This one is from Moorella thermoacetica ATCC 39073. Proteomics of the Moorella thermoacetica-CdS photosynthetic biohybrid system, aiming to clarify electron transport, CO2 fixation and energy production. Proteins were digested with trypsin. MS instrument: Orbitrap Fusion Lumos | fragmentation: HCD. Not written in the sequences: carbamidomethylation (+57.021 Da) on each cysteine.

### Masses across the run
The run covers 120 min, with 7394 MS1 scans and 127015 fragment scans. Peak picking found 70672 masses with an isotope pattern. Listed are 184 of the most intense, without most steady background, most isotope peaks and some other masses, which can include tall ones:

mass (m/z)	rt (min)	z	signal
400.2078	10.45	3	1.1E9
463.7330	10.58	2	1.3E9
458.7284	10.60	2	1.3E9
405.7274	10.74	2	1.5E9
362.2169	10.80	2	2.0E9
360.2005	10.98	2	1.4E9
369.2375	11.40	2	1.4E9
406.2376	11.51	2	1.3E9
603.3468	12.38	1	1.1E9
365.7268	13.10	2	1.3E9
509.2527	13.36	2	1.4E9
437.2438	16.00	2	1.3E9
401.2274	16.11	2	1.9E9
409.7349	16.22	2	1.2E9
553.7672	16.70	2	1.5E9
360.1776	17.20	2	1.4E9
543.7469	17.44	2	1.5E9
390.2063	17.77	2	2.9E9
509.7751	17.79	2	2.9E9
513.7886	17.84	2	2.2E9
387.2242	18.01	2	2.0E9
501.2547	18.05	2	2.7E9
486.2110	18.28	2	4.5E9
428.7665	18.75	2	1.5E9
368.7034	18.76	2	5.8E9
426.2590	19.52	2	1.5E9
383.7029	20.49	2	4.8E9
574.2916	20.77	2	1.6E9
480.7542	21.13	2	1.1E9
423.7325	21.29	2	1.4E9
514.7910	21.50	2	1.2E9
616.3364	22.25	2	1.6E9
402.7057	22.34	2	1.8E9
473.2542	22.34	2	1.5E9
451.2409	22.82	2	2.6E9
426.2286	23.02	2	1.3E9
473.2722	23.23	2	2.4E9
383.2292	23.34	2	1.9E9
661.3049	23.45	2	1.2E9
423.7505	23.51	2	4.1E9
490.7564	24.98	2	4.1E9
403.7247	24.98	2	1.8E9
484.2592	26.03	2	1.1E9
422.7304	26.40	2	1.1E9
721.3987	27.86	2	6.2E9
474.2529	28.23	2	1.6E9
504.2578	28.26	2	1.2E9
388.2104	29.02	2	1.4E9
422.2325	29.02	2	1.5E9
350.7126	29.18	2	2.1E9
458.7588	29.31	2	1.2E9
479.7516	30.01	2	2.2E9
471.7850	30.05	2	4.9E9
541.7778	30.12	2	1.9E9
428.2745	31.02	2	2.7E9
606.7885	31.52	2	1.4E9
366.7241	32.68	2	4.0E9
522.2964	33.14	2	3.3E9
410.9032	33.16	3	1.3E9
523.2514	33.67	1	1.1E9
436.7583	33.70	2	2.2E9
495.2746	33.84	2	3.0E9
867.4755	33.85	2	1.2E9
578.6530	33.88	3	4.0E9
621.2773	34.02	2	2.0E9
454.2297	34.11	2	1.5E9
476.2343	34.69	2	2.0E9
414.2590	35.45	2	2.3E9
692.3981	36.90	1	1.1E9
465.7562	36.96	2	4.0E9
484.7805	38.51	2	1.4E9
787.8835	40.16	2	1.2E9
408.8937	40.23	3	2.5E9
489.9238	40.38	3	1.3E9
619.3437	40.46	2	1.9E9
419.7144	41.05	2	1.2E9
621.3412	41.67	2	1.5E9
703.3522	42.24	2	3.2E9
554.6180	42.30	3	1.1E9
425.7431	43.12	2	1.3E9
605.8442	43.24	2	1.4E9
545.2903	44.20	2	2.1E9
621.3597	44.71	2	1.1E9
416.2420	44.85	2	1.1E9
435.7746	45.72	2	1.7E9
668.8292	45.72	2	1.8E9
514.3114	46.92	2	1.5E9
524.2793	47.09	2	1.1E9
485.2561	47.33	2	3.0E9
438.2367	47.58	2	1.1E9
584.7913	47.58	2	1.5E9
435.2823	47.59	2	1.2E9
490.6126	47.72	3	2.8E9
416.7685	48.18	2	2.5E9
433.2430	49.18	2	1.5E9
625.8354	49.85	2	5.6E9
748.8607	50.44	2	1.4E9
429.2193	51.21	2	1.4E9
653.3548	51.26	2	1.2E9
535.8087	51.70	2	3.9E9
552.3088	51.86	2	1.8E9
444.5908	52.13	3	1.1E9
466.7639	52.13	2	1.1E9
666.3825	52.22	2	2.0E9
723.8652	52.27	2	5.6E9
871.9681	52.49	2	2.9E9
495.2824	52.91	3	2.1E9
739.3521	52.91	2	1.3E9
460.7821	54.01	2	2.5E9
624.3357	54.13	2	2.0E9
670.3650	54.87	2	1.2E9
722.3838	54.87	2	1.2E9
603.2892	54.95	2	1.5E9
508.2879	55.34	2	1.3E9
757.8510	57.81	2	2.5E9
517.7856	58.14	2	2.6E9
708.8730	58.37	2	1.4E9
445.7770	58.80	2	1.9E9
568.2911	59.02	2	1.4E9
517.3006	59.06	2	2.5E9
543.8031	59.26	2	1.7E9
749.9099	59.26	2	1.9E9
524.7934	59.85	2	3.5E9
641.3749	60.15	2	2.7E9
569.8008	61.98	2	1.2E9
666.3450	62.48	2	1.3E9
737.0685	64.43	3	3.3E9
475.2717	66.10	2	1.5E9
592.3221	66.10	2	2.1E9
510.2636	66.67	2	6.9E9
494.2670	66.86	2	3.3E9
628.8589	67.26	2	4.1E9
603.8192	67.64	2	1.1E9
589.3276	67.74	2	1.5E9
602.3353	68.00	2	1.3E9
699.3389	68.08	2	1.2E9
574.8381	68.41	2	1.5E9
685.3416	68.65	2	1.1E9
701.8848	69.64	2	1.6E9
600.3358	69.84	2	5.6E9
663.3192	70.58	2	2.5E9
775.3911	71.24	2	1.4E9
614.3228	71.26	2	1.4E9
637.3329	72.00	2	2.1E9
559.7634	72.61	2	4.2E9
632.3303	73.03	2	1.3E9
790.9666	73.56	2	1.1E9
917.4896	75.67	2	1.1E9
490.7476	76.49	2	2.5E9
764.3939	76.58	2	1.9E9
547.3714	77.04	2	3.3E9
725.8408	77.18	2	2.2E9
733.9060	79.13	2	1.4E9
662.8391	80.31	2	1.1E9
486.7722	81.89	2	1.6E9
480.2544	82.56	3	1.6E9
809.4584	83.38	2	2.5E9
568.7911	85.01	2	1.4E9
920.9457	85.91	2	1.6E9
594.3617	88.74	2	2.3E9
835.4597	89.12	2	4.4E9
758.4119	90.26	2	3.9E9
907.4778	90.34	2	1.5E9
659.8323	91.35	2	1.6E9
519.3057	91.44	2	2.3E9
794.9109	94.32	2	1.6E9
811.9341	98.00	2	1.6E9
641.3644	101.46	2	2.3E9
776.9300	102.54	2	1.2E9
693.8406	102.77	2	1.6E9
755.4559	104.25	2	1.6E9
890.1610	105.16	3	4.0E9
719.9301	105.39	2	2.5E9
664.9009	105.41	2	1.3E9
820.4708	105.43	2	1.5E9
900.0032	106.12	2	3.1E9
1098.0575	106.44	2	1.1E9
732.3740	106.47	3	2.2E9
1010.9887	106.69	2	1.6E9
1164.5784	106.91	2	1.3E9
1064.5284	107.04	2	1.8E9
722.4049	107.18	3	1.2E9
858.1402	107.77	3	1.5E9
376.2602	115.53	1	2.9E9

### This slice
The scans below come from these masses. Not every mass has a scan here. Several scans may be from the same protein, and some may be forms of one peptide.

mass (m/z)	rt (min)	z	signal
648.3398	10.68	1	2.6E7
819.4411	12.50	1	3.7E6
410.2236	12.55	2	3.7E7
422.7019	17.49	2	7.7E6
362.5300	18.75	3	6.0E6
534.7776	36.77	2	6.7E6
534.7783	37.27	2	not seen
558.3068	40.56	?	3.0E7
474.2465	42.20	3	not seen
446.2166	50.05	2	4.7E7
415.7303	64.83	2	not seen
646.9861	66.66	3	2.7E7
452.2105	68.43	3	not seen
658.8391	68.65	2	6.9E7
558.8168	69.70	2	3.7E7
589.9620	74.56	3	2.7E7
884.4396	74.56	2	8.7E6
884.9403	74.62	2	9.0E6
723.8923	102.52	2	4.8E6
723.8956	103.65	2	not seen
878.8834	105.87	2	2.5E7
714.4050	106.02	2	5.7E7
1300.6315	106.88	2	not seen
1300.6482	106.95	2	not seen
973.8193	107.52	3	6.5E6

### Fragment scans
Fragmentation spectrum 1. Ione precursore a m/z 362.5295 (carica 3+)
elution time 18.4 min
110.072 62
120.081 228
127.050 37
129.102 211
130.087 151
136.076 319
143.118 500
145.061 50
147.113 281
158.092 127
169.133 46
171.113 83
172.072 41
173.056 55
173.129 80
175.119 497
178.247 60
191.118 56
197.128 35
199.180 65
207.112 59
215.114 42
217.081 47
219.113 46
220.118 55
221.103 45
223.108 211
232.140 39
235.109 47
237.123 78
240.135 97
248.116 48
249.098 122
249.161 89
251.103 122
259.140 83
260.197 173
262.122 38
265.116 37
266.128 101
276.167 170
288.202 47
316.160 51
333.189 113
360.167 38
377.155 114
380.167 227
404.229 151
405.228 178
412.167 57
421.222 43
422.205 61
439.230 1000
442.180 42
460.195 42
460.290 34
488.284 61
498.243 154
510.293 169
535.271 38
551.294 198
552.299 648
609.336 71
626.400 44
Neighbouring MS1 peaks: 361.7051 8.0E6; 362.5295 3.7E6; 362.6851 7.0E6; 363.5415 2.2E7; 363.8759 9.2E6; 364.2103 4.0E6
Best match: QHNPVSYIK
Reliability: 50%
Runners-up: QHNPVSYLK - 50%
These differ only by I and L, which have the same mass.
Labelled peaks, taking the likeliest candidate: 110.072 is immonium H, 129.102 is y_1-H2O, 130.087 is y_1-NH3, 136.076 is immonium Y, 147.113 is y_1, 248.116 is b_2-H2O, 249.098 is b_2-NH3, 260.197 is y_2, 266.128 is b_2, 380.167 is b_3, 460.195 is b_4-NH3, 510.293 is y_4

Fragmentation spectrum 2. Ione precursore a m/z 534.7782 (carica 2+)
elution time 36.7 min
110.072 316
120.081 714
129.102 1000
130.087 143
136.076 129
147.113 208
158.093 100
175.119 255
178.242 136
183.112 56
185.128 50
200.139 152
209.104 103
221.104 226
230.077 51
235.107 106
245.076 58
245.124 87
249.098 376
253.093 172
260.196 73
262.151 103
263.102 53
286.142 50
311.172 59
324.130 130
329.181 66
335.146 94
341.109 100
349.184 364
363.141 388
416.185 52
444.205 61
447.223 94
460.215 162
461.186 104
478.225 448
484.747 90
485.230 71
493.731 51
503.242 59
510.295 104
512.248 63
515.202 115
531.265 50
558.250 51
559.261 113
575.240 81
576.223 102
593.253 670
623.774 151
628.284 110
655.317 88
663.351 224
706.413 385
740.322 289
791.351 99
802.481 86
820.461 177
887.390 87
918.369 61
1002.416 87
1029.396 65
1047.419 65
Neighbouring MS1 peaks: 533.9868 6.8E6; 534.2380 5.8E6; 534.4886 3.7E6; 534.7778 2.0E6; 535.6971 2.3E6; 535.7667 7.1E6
Best match: (-17.03)-QHNPVSYIK
Reliability: 50%
Runners-up: (-17.03)-QHNPVSYLK - 50%
These differ only by I and L, which have the same mass.
Labelled peaks, taking the likeliest candidate: 110.072 is immonium H, 129.102 is y_1-H2O, 130.087 is y_1-NH3, 136.076 is immonium Y, 147.113 is y_1, 221.104 is a_2, 249.098 is b_2, 260.196 is y_2, 311.172 is internal NPV, 335.146 is a_3, 363.141 is b_3, 447.223 is internal PVSY, 510.295 is y_4, 531.265 is a_5, 559.261 is b_5, 628.284 is b_6-H2O, 706.413 is y_6, 791.351 is b_7-H2O, 820.461 is y_7

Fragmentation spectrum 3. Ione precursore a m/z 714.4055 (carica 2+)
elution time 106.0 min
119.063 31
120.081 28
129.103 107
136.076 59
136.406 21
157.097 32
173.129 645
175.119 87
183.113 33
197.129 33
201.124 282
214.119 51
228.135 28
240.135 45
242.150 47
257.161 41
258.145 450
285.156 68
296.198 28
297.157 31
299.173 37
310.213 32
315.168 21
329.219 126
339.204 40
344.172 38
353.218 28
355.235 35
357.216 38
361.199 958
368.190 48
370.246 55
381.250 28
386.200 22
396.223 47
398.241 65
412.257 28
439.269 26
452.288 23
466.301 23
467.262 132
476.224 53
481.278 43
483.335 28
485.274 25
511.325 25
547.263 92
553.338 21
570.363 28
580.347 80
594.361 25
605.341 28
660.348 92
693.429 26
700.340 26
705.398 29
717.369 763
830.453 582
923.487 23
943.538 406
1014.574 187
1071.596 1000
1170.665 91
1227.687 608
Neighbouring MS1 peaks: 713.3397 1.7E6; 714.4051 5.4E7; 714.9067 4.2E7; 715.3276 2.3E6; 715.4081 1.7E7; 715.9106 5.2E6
Best match: TVGVGALLGLADWR
Reliability: 99%
Labelled peaks: 129.103 is internal VG-CO, 157.097 is internal VG, 173.129 is a_2, 175.119 is y_1, 183.113 is b_2-H2O, 201.124 is b_2, 214.119 is internal GVG, 228.135 is internal VGA, 240.135 is b_3-H2O, 242.150 is internal GAL, 258.145 is b_3, 285.156 is internal GVGA, 329.219 is a_4, 339.204 is b_4-H2O, 344.172 is y_2-NH3, 355.235 is internal GALL, 357.216 is b_4, 361.199 is y_2, 396.223 is b_5-H2O, 467.262 is b_6-H2O, 476.224 is y_3, 485.274 is b_6, 547.263 is y_4, 580.347 is b_7-H2O, 605.341 is y_12-H2O²⁺, 660.348 is y_5, 693.429 is b_8-H2O, 700.340 is y_6-NH3, 705.398 is precursor-H2O²⁺, 717.369 is y_6, 830.453 is y_7, 943.538 is y_8, 1014.574 is y_9, 1071.596 is y_10, 1170.665 is y_11, 1227.687 is y_12

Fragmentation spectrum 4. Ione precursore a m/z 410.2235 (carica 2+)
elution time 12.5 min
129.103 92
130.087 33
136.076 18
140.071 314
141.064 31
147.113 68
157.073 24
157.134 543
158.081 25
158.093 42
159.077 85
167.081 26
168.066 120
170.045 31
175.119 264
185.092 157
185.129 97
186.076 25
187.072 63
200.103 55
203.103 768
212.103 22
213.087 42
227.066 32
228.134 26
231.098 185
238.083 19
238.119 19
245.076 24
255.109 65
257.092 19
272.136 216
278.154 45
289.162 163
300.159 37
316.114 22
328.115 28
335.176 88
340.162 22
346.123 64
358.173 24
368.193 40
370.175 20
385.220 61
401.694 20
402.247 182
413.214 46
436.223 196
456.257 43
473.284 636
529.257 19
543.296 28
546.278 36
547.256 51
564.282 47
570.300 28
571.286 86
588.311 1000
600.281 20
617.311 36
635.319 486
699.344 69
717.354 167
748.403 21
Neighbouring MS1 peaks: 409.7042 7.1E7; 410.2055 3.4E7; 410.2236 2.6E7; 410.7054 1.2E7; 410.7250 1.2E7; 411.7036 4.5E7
Best match: AIAQTGMK
Reliability: 99%
Labelled peaks: 129.103 is y_1-H2O, 130.087 is y_1-NH3, 147.113 is y_1, 157.134 is a_2, 185.129 is b_2, 278.154 is y_2, 335.176 is y_3, 358.173 is internal AQTG, 436.223 is y_4, 547.256 is y_5-NH3, 564.282 is y_5, 617.311 is y_6-H2O, 635.319 is y_6, 748.403 is y_7
Apparently also in the isolation window: TEDALNR [z=2] - 175.119 is y_1, 231.098 is b_2, 289.162 is y_2, 346.123 is b_3, 402.247 is y_3, 473.284 is y_4, 588.311 is y_5, 717.354 is y_6

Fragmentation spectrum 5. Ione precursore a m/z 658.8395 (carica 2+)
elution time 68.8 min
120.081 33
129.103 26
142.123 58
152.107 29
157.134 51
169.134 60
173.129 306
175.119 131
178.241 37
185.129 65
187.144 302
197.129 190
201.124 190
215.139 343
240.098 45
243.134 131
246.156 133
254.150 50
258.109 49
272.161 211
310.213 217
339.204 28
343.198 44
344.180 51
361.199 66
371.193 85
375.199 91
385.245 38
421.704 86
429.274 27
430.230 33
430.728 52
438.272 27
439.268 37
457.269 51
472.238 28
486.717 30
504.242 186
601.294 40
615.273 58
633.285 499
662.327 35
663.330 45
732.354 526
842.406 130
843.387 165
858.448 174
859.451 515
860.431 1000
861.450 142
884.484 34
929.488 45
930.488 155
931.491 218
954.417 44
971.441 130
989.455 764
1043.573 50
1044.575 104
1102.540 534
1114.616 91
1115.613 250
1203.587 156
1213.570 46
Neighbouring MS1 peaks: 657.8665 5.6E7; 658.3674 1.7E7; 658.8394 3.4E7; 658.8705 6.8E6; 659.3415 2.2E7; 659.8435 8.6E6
Best match: LTLEQVEEEAR
Reliability: 99%
Labelled peaks: 175.119 is y_1, 187.144 is a_2, 197.129 is b_2-H2O, 215.139 is b_2, 240.098 is internal EQ-H2O, 243.134 is internal LE, 246.156 is y_2, 258.109 is internal EQ, 310.213 is b_3-H2O, 344.180 is internal TLE, 371.193 is internal LEQ, 375.199 is y_3, 421.704 is y_7-H2O²⁺, 429.274 is a_4, 457.269 is b_4, 472.238 is internal TLEQ, 486.717 is y_8-NH3²⁺, 504.242 is y_4, 615.273 is y_5-H2O, 633.285 is y_5, 732.354 is y_6, 842.406 is y_7-H2O, 843.387 is y_7-NH3, 971.441 is y_8-H2O, 989.455 is y_8, 1102.540 is y_9, 1203.587 is y_10
Apparently also in the isolation window: TVALAPVTAEWR [z=2] - 201.124 is b_2, 272.161 is b_3, 361.199 is y_2, 385.245 is b_4, 662.327 is y_5, 858.448 is y_7, 929.488 is y_8

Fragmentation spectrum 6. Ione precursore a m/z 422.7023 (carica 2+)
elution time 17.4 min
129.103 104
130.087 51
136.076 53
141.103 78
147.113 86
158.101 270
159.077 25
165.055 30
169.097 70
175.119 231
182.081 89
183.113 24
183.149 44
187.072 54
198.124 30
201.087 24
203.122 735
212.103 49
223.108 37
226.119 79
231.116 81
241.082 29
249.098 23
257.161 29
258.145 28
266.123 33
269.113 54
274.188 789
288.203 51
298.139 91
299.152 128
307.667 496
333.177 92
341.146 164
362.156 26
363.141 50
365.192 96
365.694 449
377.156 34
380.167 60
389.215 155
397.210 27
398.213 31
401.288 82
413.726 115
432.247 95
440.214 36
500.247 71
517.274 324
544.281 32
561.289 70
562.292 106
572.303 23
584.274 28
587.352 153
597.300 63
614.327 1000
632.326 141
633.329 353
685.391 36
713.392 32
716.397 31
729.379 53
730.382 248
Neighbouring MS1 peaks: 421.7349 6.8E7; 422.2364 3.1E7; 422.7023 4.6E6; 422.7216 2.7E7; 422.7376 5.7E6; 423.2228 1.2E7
Best match: QHNPVSY
Reliability: 30%
Runners-up: something else - 70%
Labelled peaks: 136.076 is immonium Y, 182.081 is y_1, 249.098 is b_2-NH3, 266.123 is b_2, 269.113 is y_2, 362.156 is b_3-H2O, 363.141 is b_3-NH3, 380.167 is b_3

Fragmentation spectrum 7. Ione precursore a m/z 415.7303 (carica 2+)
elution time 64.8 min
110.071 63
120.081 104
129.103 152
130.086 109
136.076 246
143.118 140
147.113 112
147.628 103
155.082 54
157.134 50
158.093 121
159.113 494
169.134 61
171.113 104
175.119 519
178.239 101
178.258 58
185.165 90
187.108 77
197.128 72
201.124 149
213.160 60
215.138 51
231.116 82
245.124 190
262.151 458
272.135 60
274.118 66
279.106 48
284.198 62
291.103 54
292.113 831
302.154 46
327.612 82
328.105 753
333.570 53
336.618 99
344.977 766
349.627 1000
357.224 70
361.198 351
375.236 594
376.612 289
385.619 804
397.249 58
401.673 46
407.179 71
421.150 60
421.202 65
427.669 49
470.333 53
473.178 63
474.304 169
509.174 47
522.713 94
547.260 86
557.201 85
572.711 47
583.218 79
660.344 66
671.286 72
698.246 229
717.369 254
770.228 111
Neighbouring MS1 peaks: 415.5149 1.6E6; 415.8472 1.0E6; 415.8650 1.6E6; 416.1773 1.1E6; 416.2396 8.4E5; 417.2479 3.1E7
Against scan 3, the neutral mass is about 597.35 Da lighter. The peaks in common include that scan's y_1, y_2, y_4, y_5 and y_6.
Best match: LGLADWR
Reliability: 65%
Runners-up: something else - 35%
Labelled peaks: 143.118 is a_2, 158.093 is y_1-NH3, 171.113 is b_2, 175.119 is y_1, 284.198 is b_3, 361.198 is y_2, 547.260 is y_4, 660.344 is y_5, 717.369 is y_6

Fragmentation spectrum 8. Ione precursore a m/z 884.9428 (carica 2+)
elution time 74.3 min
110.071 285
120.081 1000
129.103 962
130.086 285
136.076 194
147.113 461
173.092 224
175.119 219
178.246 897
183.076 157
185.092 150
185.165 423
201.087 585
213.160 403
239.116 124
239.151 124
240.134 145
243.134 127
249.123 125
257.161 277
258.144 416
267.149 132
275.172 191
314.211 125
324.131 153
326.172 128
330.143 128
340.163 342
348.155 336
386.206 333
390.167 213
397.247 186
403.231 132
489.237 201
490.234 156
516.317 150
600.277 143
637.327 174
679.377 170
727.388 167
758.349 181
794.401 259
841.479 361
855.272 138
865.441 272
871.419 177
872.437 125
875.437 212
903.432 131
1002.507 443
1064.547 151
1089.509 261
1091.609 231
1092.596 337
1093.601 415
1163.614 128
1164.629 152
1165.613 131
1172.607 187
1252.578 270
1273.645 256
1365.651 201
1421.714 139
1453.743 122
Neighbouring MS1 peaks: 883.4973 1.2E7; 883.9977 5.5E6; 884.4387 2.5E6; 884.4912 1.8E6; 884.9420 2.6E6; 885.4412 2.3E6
Best match: EAFFTGLHADYLQQK isolated at M+1
Reliability: 99%
Labelled peaks: 110.071 is immonium H, 120.081 is immonium F, 129.103 is y_1-H2O, 130.086 is y_1-NH3, 136.076 is immonium Y, 147.113 is y_1, 173.092 is a_2, 183.076 is b_2-H2O, 201.087 is b_2, 249.123 is internal FT, 257.161 is y_2-H2O, 258.144 is y_2-NH3, 275.172 is y_2, 324.131 is internal HAD, 330.143 is b_3-H2O, 348.155 is b_3, 386.206 is y_3-NH3, 403.231 is y_3, 516.317 is y_4, 637.327 is y_11²⁺, 679.377 is y_5, 794.401 is y_6, 865.441 is y_7, 875.437 is precursor-H2O²⁺, 903.432 is b_8, 1002.507 is y_8, 1089.509 is b_10, 1172.607 is y_10, 1252.578 is b_11, 1273.645 is y_11, 1365.651 is b_12

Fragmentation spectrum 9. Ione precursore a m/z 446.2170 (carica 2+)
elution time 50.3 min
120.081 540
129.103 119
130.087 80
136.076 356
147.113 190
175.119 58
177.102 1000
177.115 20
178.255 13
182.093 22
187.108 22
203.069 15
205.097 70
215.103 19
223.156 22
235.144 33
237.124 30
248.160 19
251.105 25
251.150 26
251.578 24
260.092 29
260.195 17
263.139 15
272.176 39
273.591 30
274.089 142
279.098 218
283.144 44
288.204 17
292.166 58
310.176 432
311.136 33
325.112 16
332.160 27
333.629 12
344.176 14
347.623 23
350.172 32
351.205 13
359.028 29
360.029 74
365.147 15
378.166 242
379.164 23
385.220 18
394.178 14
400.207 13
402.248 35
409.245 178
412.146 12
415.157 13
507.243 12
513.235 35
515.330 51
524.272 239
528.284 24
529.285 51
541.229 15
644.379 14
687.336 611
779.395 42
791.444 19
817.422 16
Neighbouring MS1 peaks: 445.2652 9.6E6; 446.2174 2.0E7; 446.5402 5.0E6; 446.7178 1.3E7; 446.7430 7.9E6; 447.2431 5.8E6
Best match: GFYDVYK
Reliability: 99%
Labelled peaks: 120.081 is immonium F, 129.103 is y_1-H2O, 130.087 is y_1-NH3, 136.076 is immonium Y, 147.113 is y_1, 177.102 is a_2, 187.108 is internal DV-CO, 205.097 is b_2, 215.103 is internal DV, 235.144 is internal VY-CO, 251.105 is internal YD-CO, 263.139 is internal VY, 279.098 is internal YD, 292.166 is y_2-H2O, 310.176 is y_2, 378.166 is internal YDV, 409.245 is y_3, 507.243 is y_4-NH3, 524.272 is y_4, 541.229 is internal YDVY, 687.336 is y_5

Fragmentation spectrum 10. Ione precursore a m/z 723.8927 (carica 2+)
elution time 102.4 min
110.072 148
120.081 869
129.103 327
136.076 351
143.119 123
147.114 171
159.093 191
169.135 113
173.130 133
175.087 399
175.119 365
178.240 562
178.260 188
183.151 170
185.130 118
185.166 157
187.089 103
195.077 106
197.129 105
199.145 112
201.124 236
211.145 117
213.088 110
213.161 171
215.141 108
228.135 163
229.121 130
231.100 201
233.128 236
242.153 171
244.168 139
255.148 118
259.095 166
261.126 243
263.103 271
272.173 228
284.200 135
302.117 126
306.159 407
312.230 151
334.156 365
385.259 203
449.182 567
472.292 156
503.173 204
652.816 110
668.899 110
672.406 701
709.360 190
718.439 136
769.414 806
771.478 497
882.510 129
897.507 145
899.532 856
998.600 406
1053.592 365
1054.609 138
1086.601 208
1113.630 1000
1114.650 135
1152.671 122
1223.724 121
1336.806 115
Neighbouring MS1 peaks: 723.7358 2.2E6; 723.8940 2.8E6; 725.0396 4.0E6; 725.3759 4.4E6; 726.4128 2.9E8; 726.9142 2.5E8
Best match: FWDVQVSISLPR
Reliability: 99%
Labelled peaks: 120.081 is immonium F, 159.093 is immonium W, 173.130 is internal SI-CO, 175.119 is y_1, 183.151 is internal LP-CO, 201.124 is internal SI, 211.145 is internal LP, 228.135 is internal VQ, 255.148 is y_2-NH3, 272.173 is y_2, 302.117 is internal WD, 306.159 is a_2, 334.156 is b_2, 385.259 is y_3, 449.182 is b_3, 472.292 is y_4, 672.406 is y_6, 771.478 is y_7, 882.510 is y_8-NH3, 899.532 is y_8, 998.600 is y_9, 1113.630 is y_10
Apparently also in the isolation window: EEFDLVVLAVGVKPPIDAEK [z=3] - 147.114 is y_1, 259.095 is b_2, 769.414 is y_7, 897.507 is y_8, 1053.592 is y_10, 1152.671 is y_11

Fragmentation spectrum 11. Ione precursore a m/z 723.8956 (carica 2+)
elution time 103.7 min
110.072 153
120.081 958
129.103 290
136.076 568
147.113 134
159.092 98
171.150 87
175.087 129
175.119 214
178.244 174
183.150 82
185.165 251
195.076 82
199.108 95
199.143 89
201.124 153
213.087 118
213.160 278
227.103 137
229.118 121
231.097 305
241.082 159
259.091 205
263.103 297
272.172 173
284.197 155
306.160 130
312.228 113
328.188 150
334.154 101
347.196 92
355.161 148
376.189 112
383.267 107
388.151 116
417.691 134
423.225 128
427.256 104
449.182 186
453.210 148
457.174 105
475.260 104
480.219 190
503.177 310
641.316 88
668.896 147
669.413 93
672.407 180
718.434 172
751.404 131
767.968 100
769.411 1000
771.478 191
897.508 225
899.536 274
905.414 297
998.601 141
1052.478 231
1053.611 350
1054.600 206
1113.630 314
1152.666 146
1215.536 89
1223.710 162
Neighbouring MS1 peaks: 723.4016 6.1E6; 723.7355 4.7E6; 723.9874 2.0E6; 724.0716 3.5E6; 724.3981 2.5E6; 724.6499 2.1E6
The same precursor as scan 10. The peaks in common include that scan's b_3, y_1, y_2, y_6, y_7, y_8, y_9 and y_10.
Best match: FWDVQVSISLPR
Reliability: 90%
Labelled peaks: 120.081 is immonium F, 159.092 is immonium W, 175.119 is y_1, 272.172 is y_2, 306.160 is a_2, 328.188 is y_6-NH3²⁺, 334.154 is b_2, 449.182 is b_3, 672.407 is y_6, 771.478 is y_7, 899.536 is y_8, 998.601 is y_9, 1113.630 is y_10
Apparently also in the isolation window: EEFDLVVLAVGVKPPIDAEK [z=3] - 147.113 is y_1, 259.091 is b_2, 347.196 is y_3, 769.411 is y_7, 897.508 is y_8, 1152.666 is y_11

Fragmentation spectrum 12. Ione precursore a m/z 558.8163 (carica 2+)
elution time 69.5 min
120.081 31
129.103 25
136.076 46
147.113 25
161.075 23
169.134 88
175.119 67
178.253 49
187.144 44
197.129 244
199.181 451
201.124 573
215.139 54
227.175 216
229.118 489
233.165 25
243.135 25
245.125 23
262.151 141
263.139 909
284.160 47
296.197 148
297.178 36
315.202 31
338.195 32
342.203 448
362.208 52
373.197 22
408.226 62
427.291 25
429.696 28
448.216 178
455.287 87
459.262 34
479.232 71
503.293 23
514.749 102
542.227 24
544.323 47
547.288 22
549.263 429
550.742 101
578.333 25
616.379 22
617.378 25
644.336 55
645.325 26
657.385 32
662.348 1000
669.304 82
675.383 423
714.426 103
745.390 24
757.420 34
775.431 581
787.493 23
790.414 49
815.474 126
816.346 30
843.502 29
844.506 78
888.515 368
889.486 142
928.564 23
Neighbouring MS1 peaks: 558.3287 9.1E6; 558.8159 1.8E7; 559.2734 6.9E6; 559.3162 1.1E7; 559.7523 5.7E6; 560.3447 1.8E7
Best match: DILILTGESR
Reliability: 99%
Labelled peaks: 175.119 is y_1, 187.144 is internal LT-CO, 197.129 is internal LT-H2O, 201.124 is a_2, 215.139 is internal LT, 229.118 is b_2, 245.125 is y_2-NH3, 262.151 is y_2, 342.203 is b_3, 427.291 is a_4, 448.216 is y_4, 455.287 is b_4, 549.263 is y_5, 644.336 is y_6-H2O, 645.325 is y_6-NH3, 662.348 is y_6, 757.420 is y_7-H2O, 775.431 is y_7, 888.515 is y_8
Apparently also in the isolation window: IIVDPGIGFGK [z=2] - 147.113 is y_1, 227.175 is b_2, 408.226 is y_4, 578.333 is y_6, 675.383 is y_7, 790.414 is y_8

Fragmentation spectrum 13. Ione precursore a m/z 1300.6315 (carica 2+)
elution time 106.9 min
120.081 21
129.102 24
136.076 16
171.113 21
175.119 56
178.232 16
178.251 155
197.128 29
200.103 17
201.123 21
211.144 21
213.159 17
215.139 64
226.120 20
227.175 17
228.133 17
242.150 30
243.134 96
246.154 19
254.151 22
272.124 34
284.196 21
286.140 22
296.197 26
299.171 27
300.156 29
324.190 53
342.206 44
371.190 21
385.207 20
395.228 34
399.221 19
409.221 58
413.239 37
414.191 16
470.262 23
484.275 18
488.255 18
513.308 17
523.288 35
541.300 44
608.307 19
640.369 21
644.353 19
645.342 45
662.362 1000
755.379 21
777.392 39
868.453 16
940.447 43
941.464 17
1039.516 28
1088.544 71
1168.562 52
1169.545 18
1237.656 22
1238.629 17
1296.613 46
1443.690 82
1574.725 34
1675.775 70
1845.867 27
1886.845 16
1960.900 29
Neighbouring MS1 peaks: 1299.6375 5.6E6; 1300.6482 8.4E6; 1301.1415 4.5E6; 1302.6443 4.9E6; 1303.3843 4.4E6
Best match: ELVAAGVDGLTMFQEVYDPGVYAR
Reliability: 90%
Labelled peaks: 120.081 is immonium F, 136.076 is immonium Y, 171.113 is internal VA, 175.119 is y_1, 200.103 is internal AAG, 213.159 is internal LV, 215.139 is a_2, 228.133 is internal AGV, 242.150 is internal VAA, 243.134 is b_2, 246.154 is y_2, 254.151 is internal PGV, 272.124 is internal GVD, 284.196 is internal LVA, 286.140 is internal DGL, 299.171 is internal VAAG, 324.190 is b_3-H2O, 342.206 is b_3, 385.207 is internal VDGL, 395.228 is b_4-H2O, 409.221 is y_3, 413.239 is b_4, 484.275 is b_5, 523.288 is b_6-H2O, 541.300 is b_6, 640.369 is b_7, 645.342 is y_6-NH3, 662.362 is y_6, 755.379 is b_8, 777.392 is y_7, 940.447 is y_8, 1039.516 is y_9, 1168.562 is y_10, 1296.613 is y_11, 1443.690 is y_12, 1574.725 is y_13, 1675.775 is y_14, 1845.867 is y_16, 1960.900 is y_17

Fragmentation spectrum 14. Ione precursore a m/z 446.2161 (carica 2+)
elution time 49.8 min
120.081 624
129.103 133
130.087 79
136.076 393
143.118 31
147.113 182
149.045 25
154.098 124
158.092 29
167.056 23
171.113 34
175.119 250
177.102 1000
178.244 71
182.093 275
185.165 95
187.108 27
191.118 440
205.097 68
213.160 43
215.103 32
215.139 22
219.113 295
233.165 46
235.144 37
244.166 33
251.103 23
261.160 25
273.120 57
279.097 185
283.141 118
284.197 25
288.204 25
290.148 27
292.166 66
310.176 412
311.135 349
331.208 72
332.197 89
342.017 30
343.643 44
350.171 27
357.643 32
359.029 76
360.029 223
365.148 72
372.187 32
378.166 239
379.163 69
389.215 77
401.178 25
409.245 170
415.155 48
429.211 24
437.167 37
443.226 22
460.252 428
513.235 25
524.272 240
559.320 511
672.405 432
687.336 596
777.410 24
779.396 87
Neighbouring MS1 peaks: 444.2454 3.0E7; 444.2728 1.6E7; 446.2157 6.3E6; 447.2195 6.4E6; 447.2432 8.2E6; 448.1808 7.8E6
The same precursor as scan 9 and at about the same time. Shared peaks include that scan's b_2, y_1, y_2, y_3, y_4 and y_5.
Best match: GFYDVYK
Reliability: 98%
Labelled peaks: 120.081 is immonium F, 129.103 is y_1-H2O, 130.087 is y_1-NH3, 136.076 is immonium Y, 147.113 is y_1, 177.102 is a_2, 205.097 is b_2, 292.166 is y_2-H2O, 310.176 is y_2, 378.166 is internal YDV, 409.245 is y_3, 524.272 is y_4, 687.336 is y_5
Apparently also in the isolation window: AFLVAVDR [z=2] - 175.119 is y_1, 219.113 is b_2, 290.148 is y_2, 332.197 is b_3, 389.215 is y_3, 460.252 is y_4, 559.320 is y_5, 672.405 is y_6

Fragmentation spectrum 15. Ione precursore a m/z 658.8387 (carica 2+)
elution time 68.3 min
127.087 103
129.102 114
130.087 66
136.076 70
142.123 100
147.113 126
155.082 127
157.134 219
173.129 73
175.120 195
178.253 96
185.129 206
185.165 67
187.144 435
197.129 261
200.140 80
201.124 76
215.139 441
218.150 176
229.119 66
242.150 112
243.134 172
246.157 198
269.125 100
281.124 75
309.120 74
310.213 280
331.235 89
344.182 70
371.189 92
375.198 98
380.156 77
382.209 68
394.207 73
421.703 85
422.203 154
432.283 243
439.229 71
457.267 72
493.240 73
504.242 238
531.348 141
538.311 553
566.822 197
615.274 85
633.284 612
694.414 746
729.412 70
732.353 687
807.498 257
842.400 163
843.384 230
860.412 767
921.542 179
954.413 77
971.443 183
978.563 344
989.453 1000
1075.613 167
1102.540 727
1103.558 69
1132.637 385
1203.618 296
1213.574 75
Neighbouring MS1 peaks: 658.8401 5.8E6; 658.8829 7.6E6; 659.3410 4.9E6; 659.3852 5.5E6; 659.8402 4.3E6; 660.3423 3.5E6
Same precursor as scan 5 and at about the same time. Recurring here: that scan's y_1, y_2, y_3, y_4, y_5, y_6, y_8 and y_9.
Best match: LTLEQVEEEAR
Reliability: 99%
Labelled peaks: 175.120 is y_1, 187.144 is a_2, 197.129 is b_2-H2O, 201.124 is internal VE-CO, 215.139 is b_2, 229.119 is internal VE, 243.134 is internal LE, 246.157 is y_2, 310.213 is b_3-H2O, 344.182 is internal TLE, 375.198 is y_3, 421.703 is y_7-H2O²⁺, 457.267 is b_4, 504.242 is y_4, 615.274 is y_5-H2O, 633.284 is y_5, 732.353 is y_6, 842.400 is y_7-H2O, 843.384 is y_7-NH3, 860.412 is y_7, 971.443 is y_8-H2O, 989.453 is y_8, 1102.540 is y_9
Apparently also in the isolation window: IAGPGNIYVTLAK [z=2] - 147.113 is y_1, 185.129 is b_2, 218.150 is y_2, 242.150 is b_3, 331.235 is y_3, 432.283 is y_4, 531.348 is y_5, 694.414 is y_6, 807.498 is y_7, 921.542 is y_8, 978.563 is y_9, 1075.613 is y_10, 1132.637 is y_11

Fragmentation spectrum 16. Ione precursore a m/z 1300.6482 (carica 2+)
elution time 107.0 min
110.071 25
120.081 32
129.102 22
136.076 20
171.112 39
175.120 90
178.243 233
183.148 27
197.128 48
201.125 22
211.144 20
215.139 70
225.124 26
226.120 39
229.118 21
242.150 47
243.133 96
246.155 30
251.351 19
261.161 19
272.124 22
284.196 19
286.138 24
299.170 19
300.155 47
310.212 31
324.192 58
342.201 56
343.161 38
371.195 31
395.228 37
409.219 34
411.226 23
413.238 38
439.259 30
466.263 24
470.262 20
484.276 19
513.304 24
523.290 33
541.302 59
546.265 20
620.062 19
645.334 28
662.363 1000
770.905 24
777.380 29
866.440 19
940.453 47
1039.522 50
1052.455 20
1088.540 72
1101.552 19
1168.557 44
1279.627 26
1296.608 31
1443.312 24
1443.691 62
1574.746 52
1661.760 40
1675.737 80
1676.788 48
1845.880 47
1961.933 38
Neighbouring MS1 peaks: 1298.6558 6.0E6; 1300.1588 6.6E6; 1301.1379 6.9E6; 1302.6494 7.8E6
Same precursor as scan 13 and at about the same time. Shared peaks include that scan's y_7, y_8, y_9, y_10, y_11, y_12, y_13 and y_16.
Best match: ELVAAGVDGLTMFQEVYDPGVYAR
Reliability: 90%
Labelled peaks: 120.081 is immonium F, 136.076 is immonium Y, 171.112 is internal VA, 175.120 is y_1, 201.125 is internal EV-CO, 215.139 is a_2, 225.124 is b_2-H2O, 229.118 is internal EV, 242.150 is internal VAA, 243.133 is b_2, 246.155 is y_2, 272.124 is internal GVD, 284.196 is internal LVA, 286.138 is internal DGL, 299.170 is internal VAAG, 324.192 is b_3-H2O, 342.201 is b_3, 343.161 is internal AGVD, 395.228 is b_4-H2O, 409.219 is y_3, 413.238 is b_4, 466.263 is b_5-H2O, 484.276 is b_5, 513.304 is a_6, 523.290 is b_6-H2O, 541.302 is b_6, 645.334 is y_6-NH3, 662.363 is y_6, 777.380 is y_7, 940.453 is y_8, 1039.522 is y_9, 1168.557 is y_10, 1296.608 is y_11, 1443.691 is y_12, 1574.746 is y_13, 1845.880 is y_16

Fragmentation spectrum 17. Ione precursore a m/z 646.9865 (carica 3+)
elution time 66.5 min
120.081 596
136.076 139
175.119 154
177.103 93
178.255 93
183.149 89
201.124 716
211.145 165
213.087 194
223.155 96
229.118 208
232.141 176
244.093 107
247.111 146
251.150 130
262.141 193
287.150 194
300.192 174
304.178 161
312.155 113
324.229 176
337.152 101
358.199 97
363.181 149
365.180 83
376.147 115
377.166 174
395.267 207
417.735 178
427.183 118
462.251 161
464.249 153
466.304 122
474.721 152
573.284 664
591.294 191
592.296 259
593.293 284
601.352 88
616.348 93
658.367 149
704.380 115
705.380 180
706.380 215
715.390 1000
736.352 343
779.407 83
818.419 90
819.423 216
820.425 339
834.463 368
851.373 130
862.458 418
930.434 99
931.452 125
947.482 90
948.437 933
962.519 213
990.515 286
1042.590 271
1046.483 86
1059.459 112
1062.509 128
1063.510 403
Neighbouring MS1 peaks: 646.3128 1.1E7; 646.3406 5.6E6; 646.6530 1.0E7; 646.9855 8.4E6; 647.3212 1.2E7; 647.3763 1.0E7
Best match: FRPSIGGFQPDYPVDDK isolated at M+1
Reliability: 99%
Labelled peaks: 120.081 is immonium F, 136.076 is immonium Y, 201.124 is internal SI, 213.087 is internal PD, 262.141 is y_2, 287.150 is y_5²⁺, 304.178 is b_2, 312.155 is internal PVD, 358.199 is b_7²⁺, 377.166 is y_3, 427.183 is internal PVDD, 474.721 is y_8²⁺, 573.284 is y_5, 593.293 is b_11-NH3²⁺, 601.352 is b_5, 658.367 is b_6, 715.390 is b_7, 736.352 is y_6, 834.463 is a_8, 851.373 is y_7, 862.458 is b_8, 930.434 is y_8-H2O, 948.437 is y_8, 962.519 is a_9, 990.515 is b_9, 1059.459 is y_9-NH3

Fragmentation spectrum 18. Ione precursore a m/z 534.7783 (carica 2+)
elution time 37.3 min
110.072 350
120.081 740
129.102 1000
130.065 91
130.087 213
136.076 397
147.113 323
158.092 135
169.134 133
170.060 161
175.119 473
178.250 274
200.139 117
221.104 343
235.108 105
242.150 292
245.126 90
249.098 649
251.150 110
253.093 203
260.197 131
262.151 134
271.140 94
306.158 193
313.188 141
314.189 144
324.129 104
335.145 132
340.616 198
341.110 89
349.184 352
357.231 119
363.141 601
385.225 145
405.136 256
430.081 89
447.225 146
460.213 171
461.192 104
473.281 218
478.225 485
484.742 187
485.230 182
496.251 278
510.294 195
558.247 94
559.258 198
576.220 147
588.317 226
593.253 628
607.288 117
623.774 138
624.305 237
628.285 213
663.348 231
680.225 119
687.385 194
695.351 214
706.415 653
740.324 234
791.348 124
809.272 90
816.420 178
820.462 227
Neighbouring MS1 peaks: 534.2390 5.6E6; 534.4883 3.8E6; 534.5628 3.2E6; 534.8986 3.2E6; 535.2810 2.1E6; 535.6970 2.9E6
Best match: (-17.03)-QHNPVSYIK
Reliability: 50%
Runners-up: (-17.03)-QHNPVSYLK - 50%
These differ only by I and L, which have the same mass.
Labelled peaks, taking the likeliest candidate: 110.072 is immonium H, 129.102 is y_1-H2O, 130.087 is y_1-NH3, 136.076 is immonium Y, 147.113 is y_1, 221.104 is a_2, 249.098 is b_2, 260.197 is y_2, 335.145 is a_3, 363.141 is b_3, 447.225 is internal PVSY, 510.294 is y_4, 559.258 is b_5, 628.285 is b_6-H2O, 706.415 is y_6, 791.348 is b_7-H2O, 820.462 is y_7

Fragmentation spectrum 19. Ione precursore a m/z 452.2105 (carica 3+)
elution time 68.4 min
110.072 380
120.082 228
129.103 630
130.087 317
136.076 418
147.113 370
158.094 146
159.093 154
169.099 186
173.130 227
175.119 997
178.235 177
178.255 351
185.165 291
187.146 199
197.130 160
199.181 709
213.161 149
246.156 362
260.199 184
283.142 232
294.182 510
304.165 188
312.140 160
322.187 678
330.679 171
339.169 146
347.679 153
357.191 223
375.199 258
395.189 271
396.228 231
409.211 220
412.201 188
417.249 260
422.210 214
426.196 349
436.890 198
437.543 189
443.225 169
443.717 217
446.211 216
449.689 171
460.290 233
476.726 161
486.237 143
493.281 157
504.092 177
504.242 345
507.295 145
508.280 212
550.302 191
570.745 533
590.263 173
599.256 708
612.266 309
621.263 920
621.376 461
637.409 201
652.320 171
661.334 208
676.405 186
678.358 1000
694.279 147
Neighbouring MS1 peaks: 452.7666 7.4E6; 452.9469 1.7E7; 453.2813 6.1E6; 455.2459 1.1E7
Against scan 5, the neutral mass is about 37.95 Da heavier. The peaks in common include scan 5's y_1, y_2, y_3 and y_4.
Best match: LTLEQVEEEAR plus a calcium ion in place of two protons (+37.947 Da), site not determined
Reliability: 90%
Labelled peaks: 158.094 is y_1-NH3, 175.119 is y_1, 187.146 is a_2, 197.130 is b_2-H2O, 246.156 is y_2, 357.191 is y_3-H2O, 375.199 is y_3, 446.211 is precursor-H2O³⁺, 504.242 is y_4, 570.745 is y_9²⁺, 612.266 is y_10-H2O²⁺

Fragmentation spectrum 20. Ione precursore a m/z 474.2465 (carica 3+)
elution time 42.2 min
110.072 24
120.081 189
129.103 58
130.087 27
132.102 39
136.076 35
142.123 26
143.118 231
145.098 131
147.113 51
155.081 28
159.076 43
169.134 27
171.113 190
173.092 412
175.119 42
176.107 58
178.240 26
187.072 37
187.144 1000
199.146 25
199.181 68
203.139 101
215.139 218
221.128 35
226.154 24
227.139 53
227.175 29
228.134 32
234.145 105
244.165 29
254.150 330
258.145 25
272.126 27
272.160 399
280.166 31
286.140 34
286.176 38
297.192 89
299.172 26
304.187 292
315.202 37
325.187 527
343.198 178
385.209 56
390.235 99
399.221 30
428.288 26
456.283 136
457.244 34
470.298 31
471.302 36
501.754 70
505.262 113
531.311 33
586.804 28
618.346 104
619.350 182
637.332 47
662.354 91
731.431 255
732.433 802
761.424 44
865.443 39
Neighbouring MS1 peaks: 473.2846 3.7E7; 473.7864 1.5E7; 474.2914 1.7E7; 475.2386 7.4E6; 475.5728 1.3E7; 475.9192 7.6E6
Best match: FTGLHADYLQQK
Reliability: 75%
Runners-up: something else - 25%
Labelled peaks: 110.072 is immonium H, 120.081 is immonium F, 129.103 is y_1-H2O, 130.087 is y_1-NH3, 136.076 is immonium Y, 147.113 is y_1, 221.128 is a_2, 258.145 is y_2-NH3, 501.754 is y_8²⁺, 586.804 is y_10²⁺, 637.332 is y_11²⁺, 662.354 is y_5-NH3, 865.443 is y_7

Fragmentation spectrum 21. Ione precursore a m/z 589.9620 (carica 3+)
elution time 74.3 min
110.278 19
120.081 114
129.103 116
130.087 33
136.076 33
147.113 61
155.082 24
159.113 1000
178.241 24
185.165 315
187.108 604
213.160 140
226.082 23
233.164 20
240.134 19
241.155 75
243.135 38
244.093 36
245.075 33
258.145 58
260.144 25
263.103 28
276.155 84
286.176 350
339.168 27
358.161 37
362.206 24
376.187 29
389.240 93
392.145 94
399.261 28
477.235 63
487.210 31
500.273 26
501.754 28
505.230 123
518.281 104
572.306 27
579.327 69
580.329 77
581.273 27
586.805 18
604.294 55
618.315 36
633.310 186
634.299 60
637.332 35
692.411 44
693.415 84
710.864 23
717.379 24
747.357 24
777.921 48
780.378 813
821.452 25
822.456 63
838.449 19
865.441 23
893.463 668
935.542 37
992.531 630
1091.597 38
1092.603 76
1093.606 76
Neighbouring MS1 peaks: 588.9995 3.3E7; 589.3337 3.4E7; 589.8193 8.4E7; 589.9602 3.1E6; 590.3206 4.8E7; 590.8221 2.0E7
Best match: EAFFTGLHADYLQQK
Reliability: 90%
Labelled peaks: 120.081 is immonium F, 129.103 is y_1-H2O, 130.087 is y_1-NH3, 136.076 is immonium Y, 147.113 is y_1, 258.145 is y_2-NH3, 501.754 is y_8²⁺, 586.805 is y_10²⁺, 637.332 is y_11²⁺, 710.864 is y_12²⁺, 747.357 is b_13²⁺, 865.441 is y_7

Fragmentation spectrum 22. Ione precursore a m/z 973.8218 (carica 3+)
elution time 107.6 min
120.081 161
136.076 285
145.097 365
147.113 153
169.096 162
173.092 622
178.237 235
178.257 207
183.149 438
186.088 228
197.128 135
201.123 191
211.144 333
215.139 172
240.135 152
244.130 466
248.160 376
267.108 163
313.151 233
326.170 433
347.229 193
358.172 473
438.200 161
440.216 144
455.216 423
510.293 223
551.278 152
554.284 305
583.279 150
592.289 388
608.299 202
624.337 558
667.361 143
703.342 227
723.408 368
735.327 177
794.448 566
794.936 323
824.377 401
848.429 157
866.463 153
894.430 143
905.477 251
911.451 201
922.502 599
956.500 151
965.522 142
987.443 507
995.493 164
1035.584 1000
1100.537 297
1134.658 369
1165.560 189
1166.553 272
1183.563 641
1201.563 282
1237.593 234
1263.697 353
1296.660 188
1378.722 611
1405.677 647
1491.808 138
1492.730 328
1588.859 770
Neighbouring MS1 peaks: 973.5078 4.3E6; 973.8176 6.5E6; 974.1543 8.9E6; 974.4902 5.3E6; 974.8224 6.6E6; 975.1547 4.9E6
Best match: EHLEVTDYLTLLSPAAGNFLEEMAQK
Reliability: 99%
Labelled peaks: 120.081 is immonium F, 136.076 is immonium Y, 147.113 is y_1, 240.135 is internal PAA, 267.108 is b_2, 592.289 is b_10-H2O²⁺, 608.299 is b_5, 703.342 is y_13²⁺, 735.327 is y_6, 824.377 is b_7, 848.429 is y_7, 987.443 is b_8, 995.493 is y_8, 1100.537 is b_9, 1166.553 is y_10, 1183.563 is b_10-H2O, 1201.563 is b_10, 1237.593 is y_11, 1296.660 is b_11-H2O, 1405.677 is y_13, 1492.730 is y_14

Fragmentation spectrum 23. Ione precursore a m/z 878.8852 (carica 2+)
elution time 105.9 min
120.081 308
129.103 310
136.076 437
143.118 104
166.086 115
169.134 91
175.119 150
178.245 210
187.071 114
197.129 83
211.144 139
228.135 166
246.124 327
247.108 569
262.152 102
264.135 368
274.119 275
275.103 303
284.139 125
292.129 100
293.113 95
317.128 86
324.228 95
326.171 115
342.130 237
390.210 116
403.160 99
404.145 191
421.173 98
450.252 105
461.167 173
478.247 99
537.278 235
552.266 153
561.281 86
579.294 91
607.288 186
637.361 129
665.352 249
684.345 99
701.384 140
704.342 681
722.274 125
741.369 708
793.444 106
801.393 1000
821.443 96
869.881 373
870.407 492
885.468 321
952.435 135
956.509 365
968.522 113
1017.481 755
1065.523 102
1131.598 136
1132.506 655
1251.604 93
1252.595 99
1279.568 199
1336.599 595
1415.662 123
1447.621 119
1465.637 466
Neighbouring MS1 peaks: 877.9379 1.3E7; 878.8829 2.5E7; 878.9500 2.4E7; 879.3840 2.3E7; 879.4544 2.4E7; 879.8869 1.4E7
Best match: QYEGFDFEGFFQSR
Reliability: 99%
Labelled peaks: 120.081 is immonium F, 136.076 is immonium Y, 175.119 is y_1, 187.071 is internal EG, 262.152 is y_2, 264.135 is a_2, 274.119 is b_2-H2O, 275.103 is b_2-NH3, 292.129 is b_2, 293.113 is internal YE, 390.210 is y_3, 403.160 is b_3-H2O, 404.145 is b_3-NH3, 421.173 is b_3, 461.167 is b_4-NH3, 537.278 is y_4, 684.345 is y_5, 722.274 is b_6-H2O, 741.369 is y_6, 869.881 is precursor-H2O²⁺, 870.407 is y_7, 1017.481 is y_8, 1132.506 is y_9, 1279.568 is y_10, 1336.599 is y_11, 1447.621 is y_12-H2O, 1465.637 is y_12
Apparently also in the isolation window: NMAVKPVLDYIINYLPSPVEATGK [z=3] - 317.128 is b_3, 701.384 is y_7, 885.468 is y_9, 968.522 is b_9

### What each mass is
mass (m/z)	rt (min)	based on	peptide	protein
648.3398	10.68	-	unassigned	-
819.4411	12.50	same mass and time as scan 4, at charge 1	AIAQTGMK	Tyrosine lyase ThiH (Q2RHX3)
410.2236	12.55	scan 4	AIAQTGMK	Tyrosine lyase ThiH (Q2RHX3)
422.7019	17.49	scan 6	QHNPVSY (only a guess)	Tyrosine lyase ThiH (Q2RHX3), if the peptide is right
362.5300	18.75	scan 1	QHNPVSYIK (I or L uncertain)	Tyrosine lyase ThiH (Q2RHX3)
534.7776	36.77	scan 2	(-17.03)-QHNPVSYIK (I or L uncertain)	Tyrosine lyase ThiH (Q2RHX3)
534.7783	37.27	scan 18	(-17.03)-QHNPVSYIK (I or L uncertain)	Tyrosine lyase ThiH (Q2RHX3)
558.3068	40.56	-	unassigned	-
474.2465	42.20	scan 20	FTGLHADYLQQK (uncertain)	Tyrosine lyase ThiH (Q2RHX3), if the peptide is right
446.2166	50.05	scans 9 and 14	GFYDVYK	Tyrosine lyase ThiH (Q2RHX3)
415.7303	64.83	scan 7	LGLADWR (uncertain)	Tyrosine lyase ThiH (Q2RHX3), if the peptide is right
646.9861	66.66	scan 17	FRPSIGGFQPDYPVDDK isolated at M+1	Tyrosine lyase ThiH (Q2RHX3)
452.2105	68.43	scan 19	LTLEQVEEEAR with a calcium ion in place of two protons (+37.947 Da); the site is not settled	Tyrosine lyase ThiH (Q2RHX3)
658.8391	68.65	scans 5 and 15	LTLEQVEEEAR	Tyrosine lyase ThiH (Q2RHX3)
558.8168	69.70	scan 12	DILILTGESR	Tyrosine lyase ThiH (Q2RHX3)
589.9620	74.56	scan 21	EAFFTGLHADYLQQK	Tyrosine lyase ThiH (Q2RHX3)
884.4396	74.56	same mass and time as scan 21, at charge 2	EAFFTGLHADYLQQK	Tyrosine lyase ThiH (Q2RHX3)
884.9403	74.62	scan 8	EAFFTGLHADYLQQK isolated at M+1	Tyrosine lyase ThiH (Q2RHX3)
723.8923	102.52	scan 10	FWDVQVSISLPR	Tyrosine lyase ThiH (Q2RHX3)
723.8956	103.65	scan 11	FWDVQVSISLPR	Tyrosine lyase ThiH (Q2RHX3)
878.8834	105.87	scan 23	QYEGFDFEGFFQSR	Tyrosine lyase ThiH (Q2RHX3)
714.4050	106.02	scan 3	TVGVGALLGLADWR	Tyrosine lyase ThiH (Q2RHX3)
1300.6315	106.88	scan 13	ELVAAGVDGLTMFQEVYDPGVYAR	Tyrosine lyase ThiH (Q2RHX3)
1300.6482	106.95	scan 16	ELVAAGVDGLTMFQEVYDPGVYAR	Tyrosine lyase ThiH (Q2RHX3)
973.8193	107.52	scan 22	EHLEVTDYLTLLSPAAGNFLEEMAQK	Tyrosine lyase ThiH (Q2RHX3)

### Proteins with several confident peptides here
- Scans 1, 2, 3, 4, 5, 8, 9, 10, 11, 12, 13, 14, 15, 16, 17, 18, 19, 21, 22 and 23: 12 peptides of Tyrosine lyase ThiH (Moth_1664, Q2RHX3). These scans cover residues 2-22, 34-59, 104-141, 168-191, 217-230 and 232-275 of its 376 residues. Scans 6, 7 and 20 may belong here too.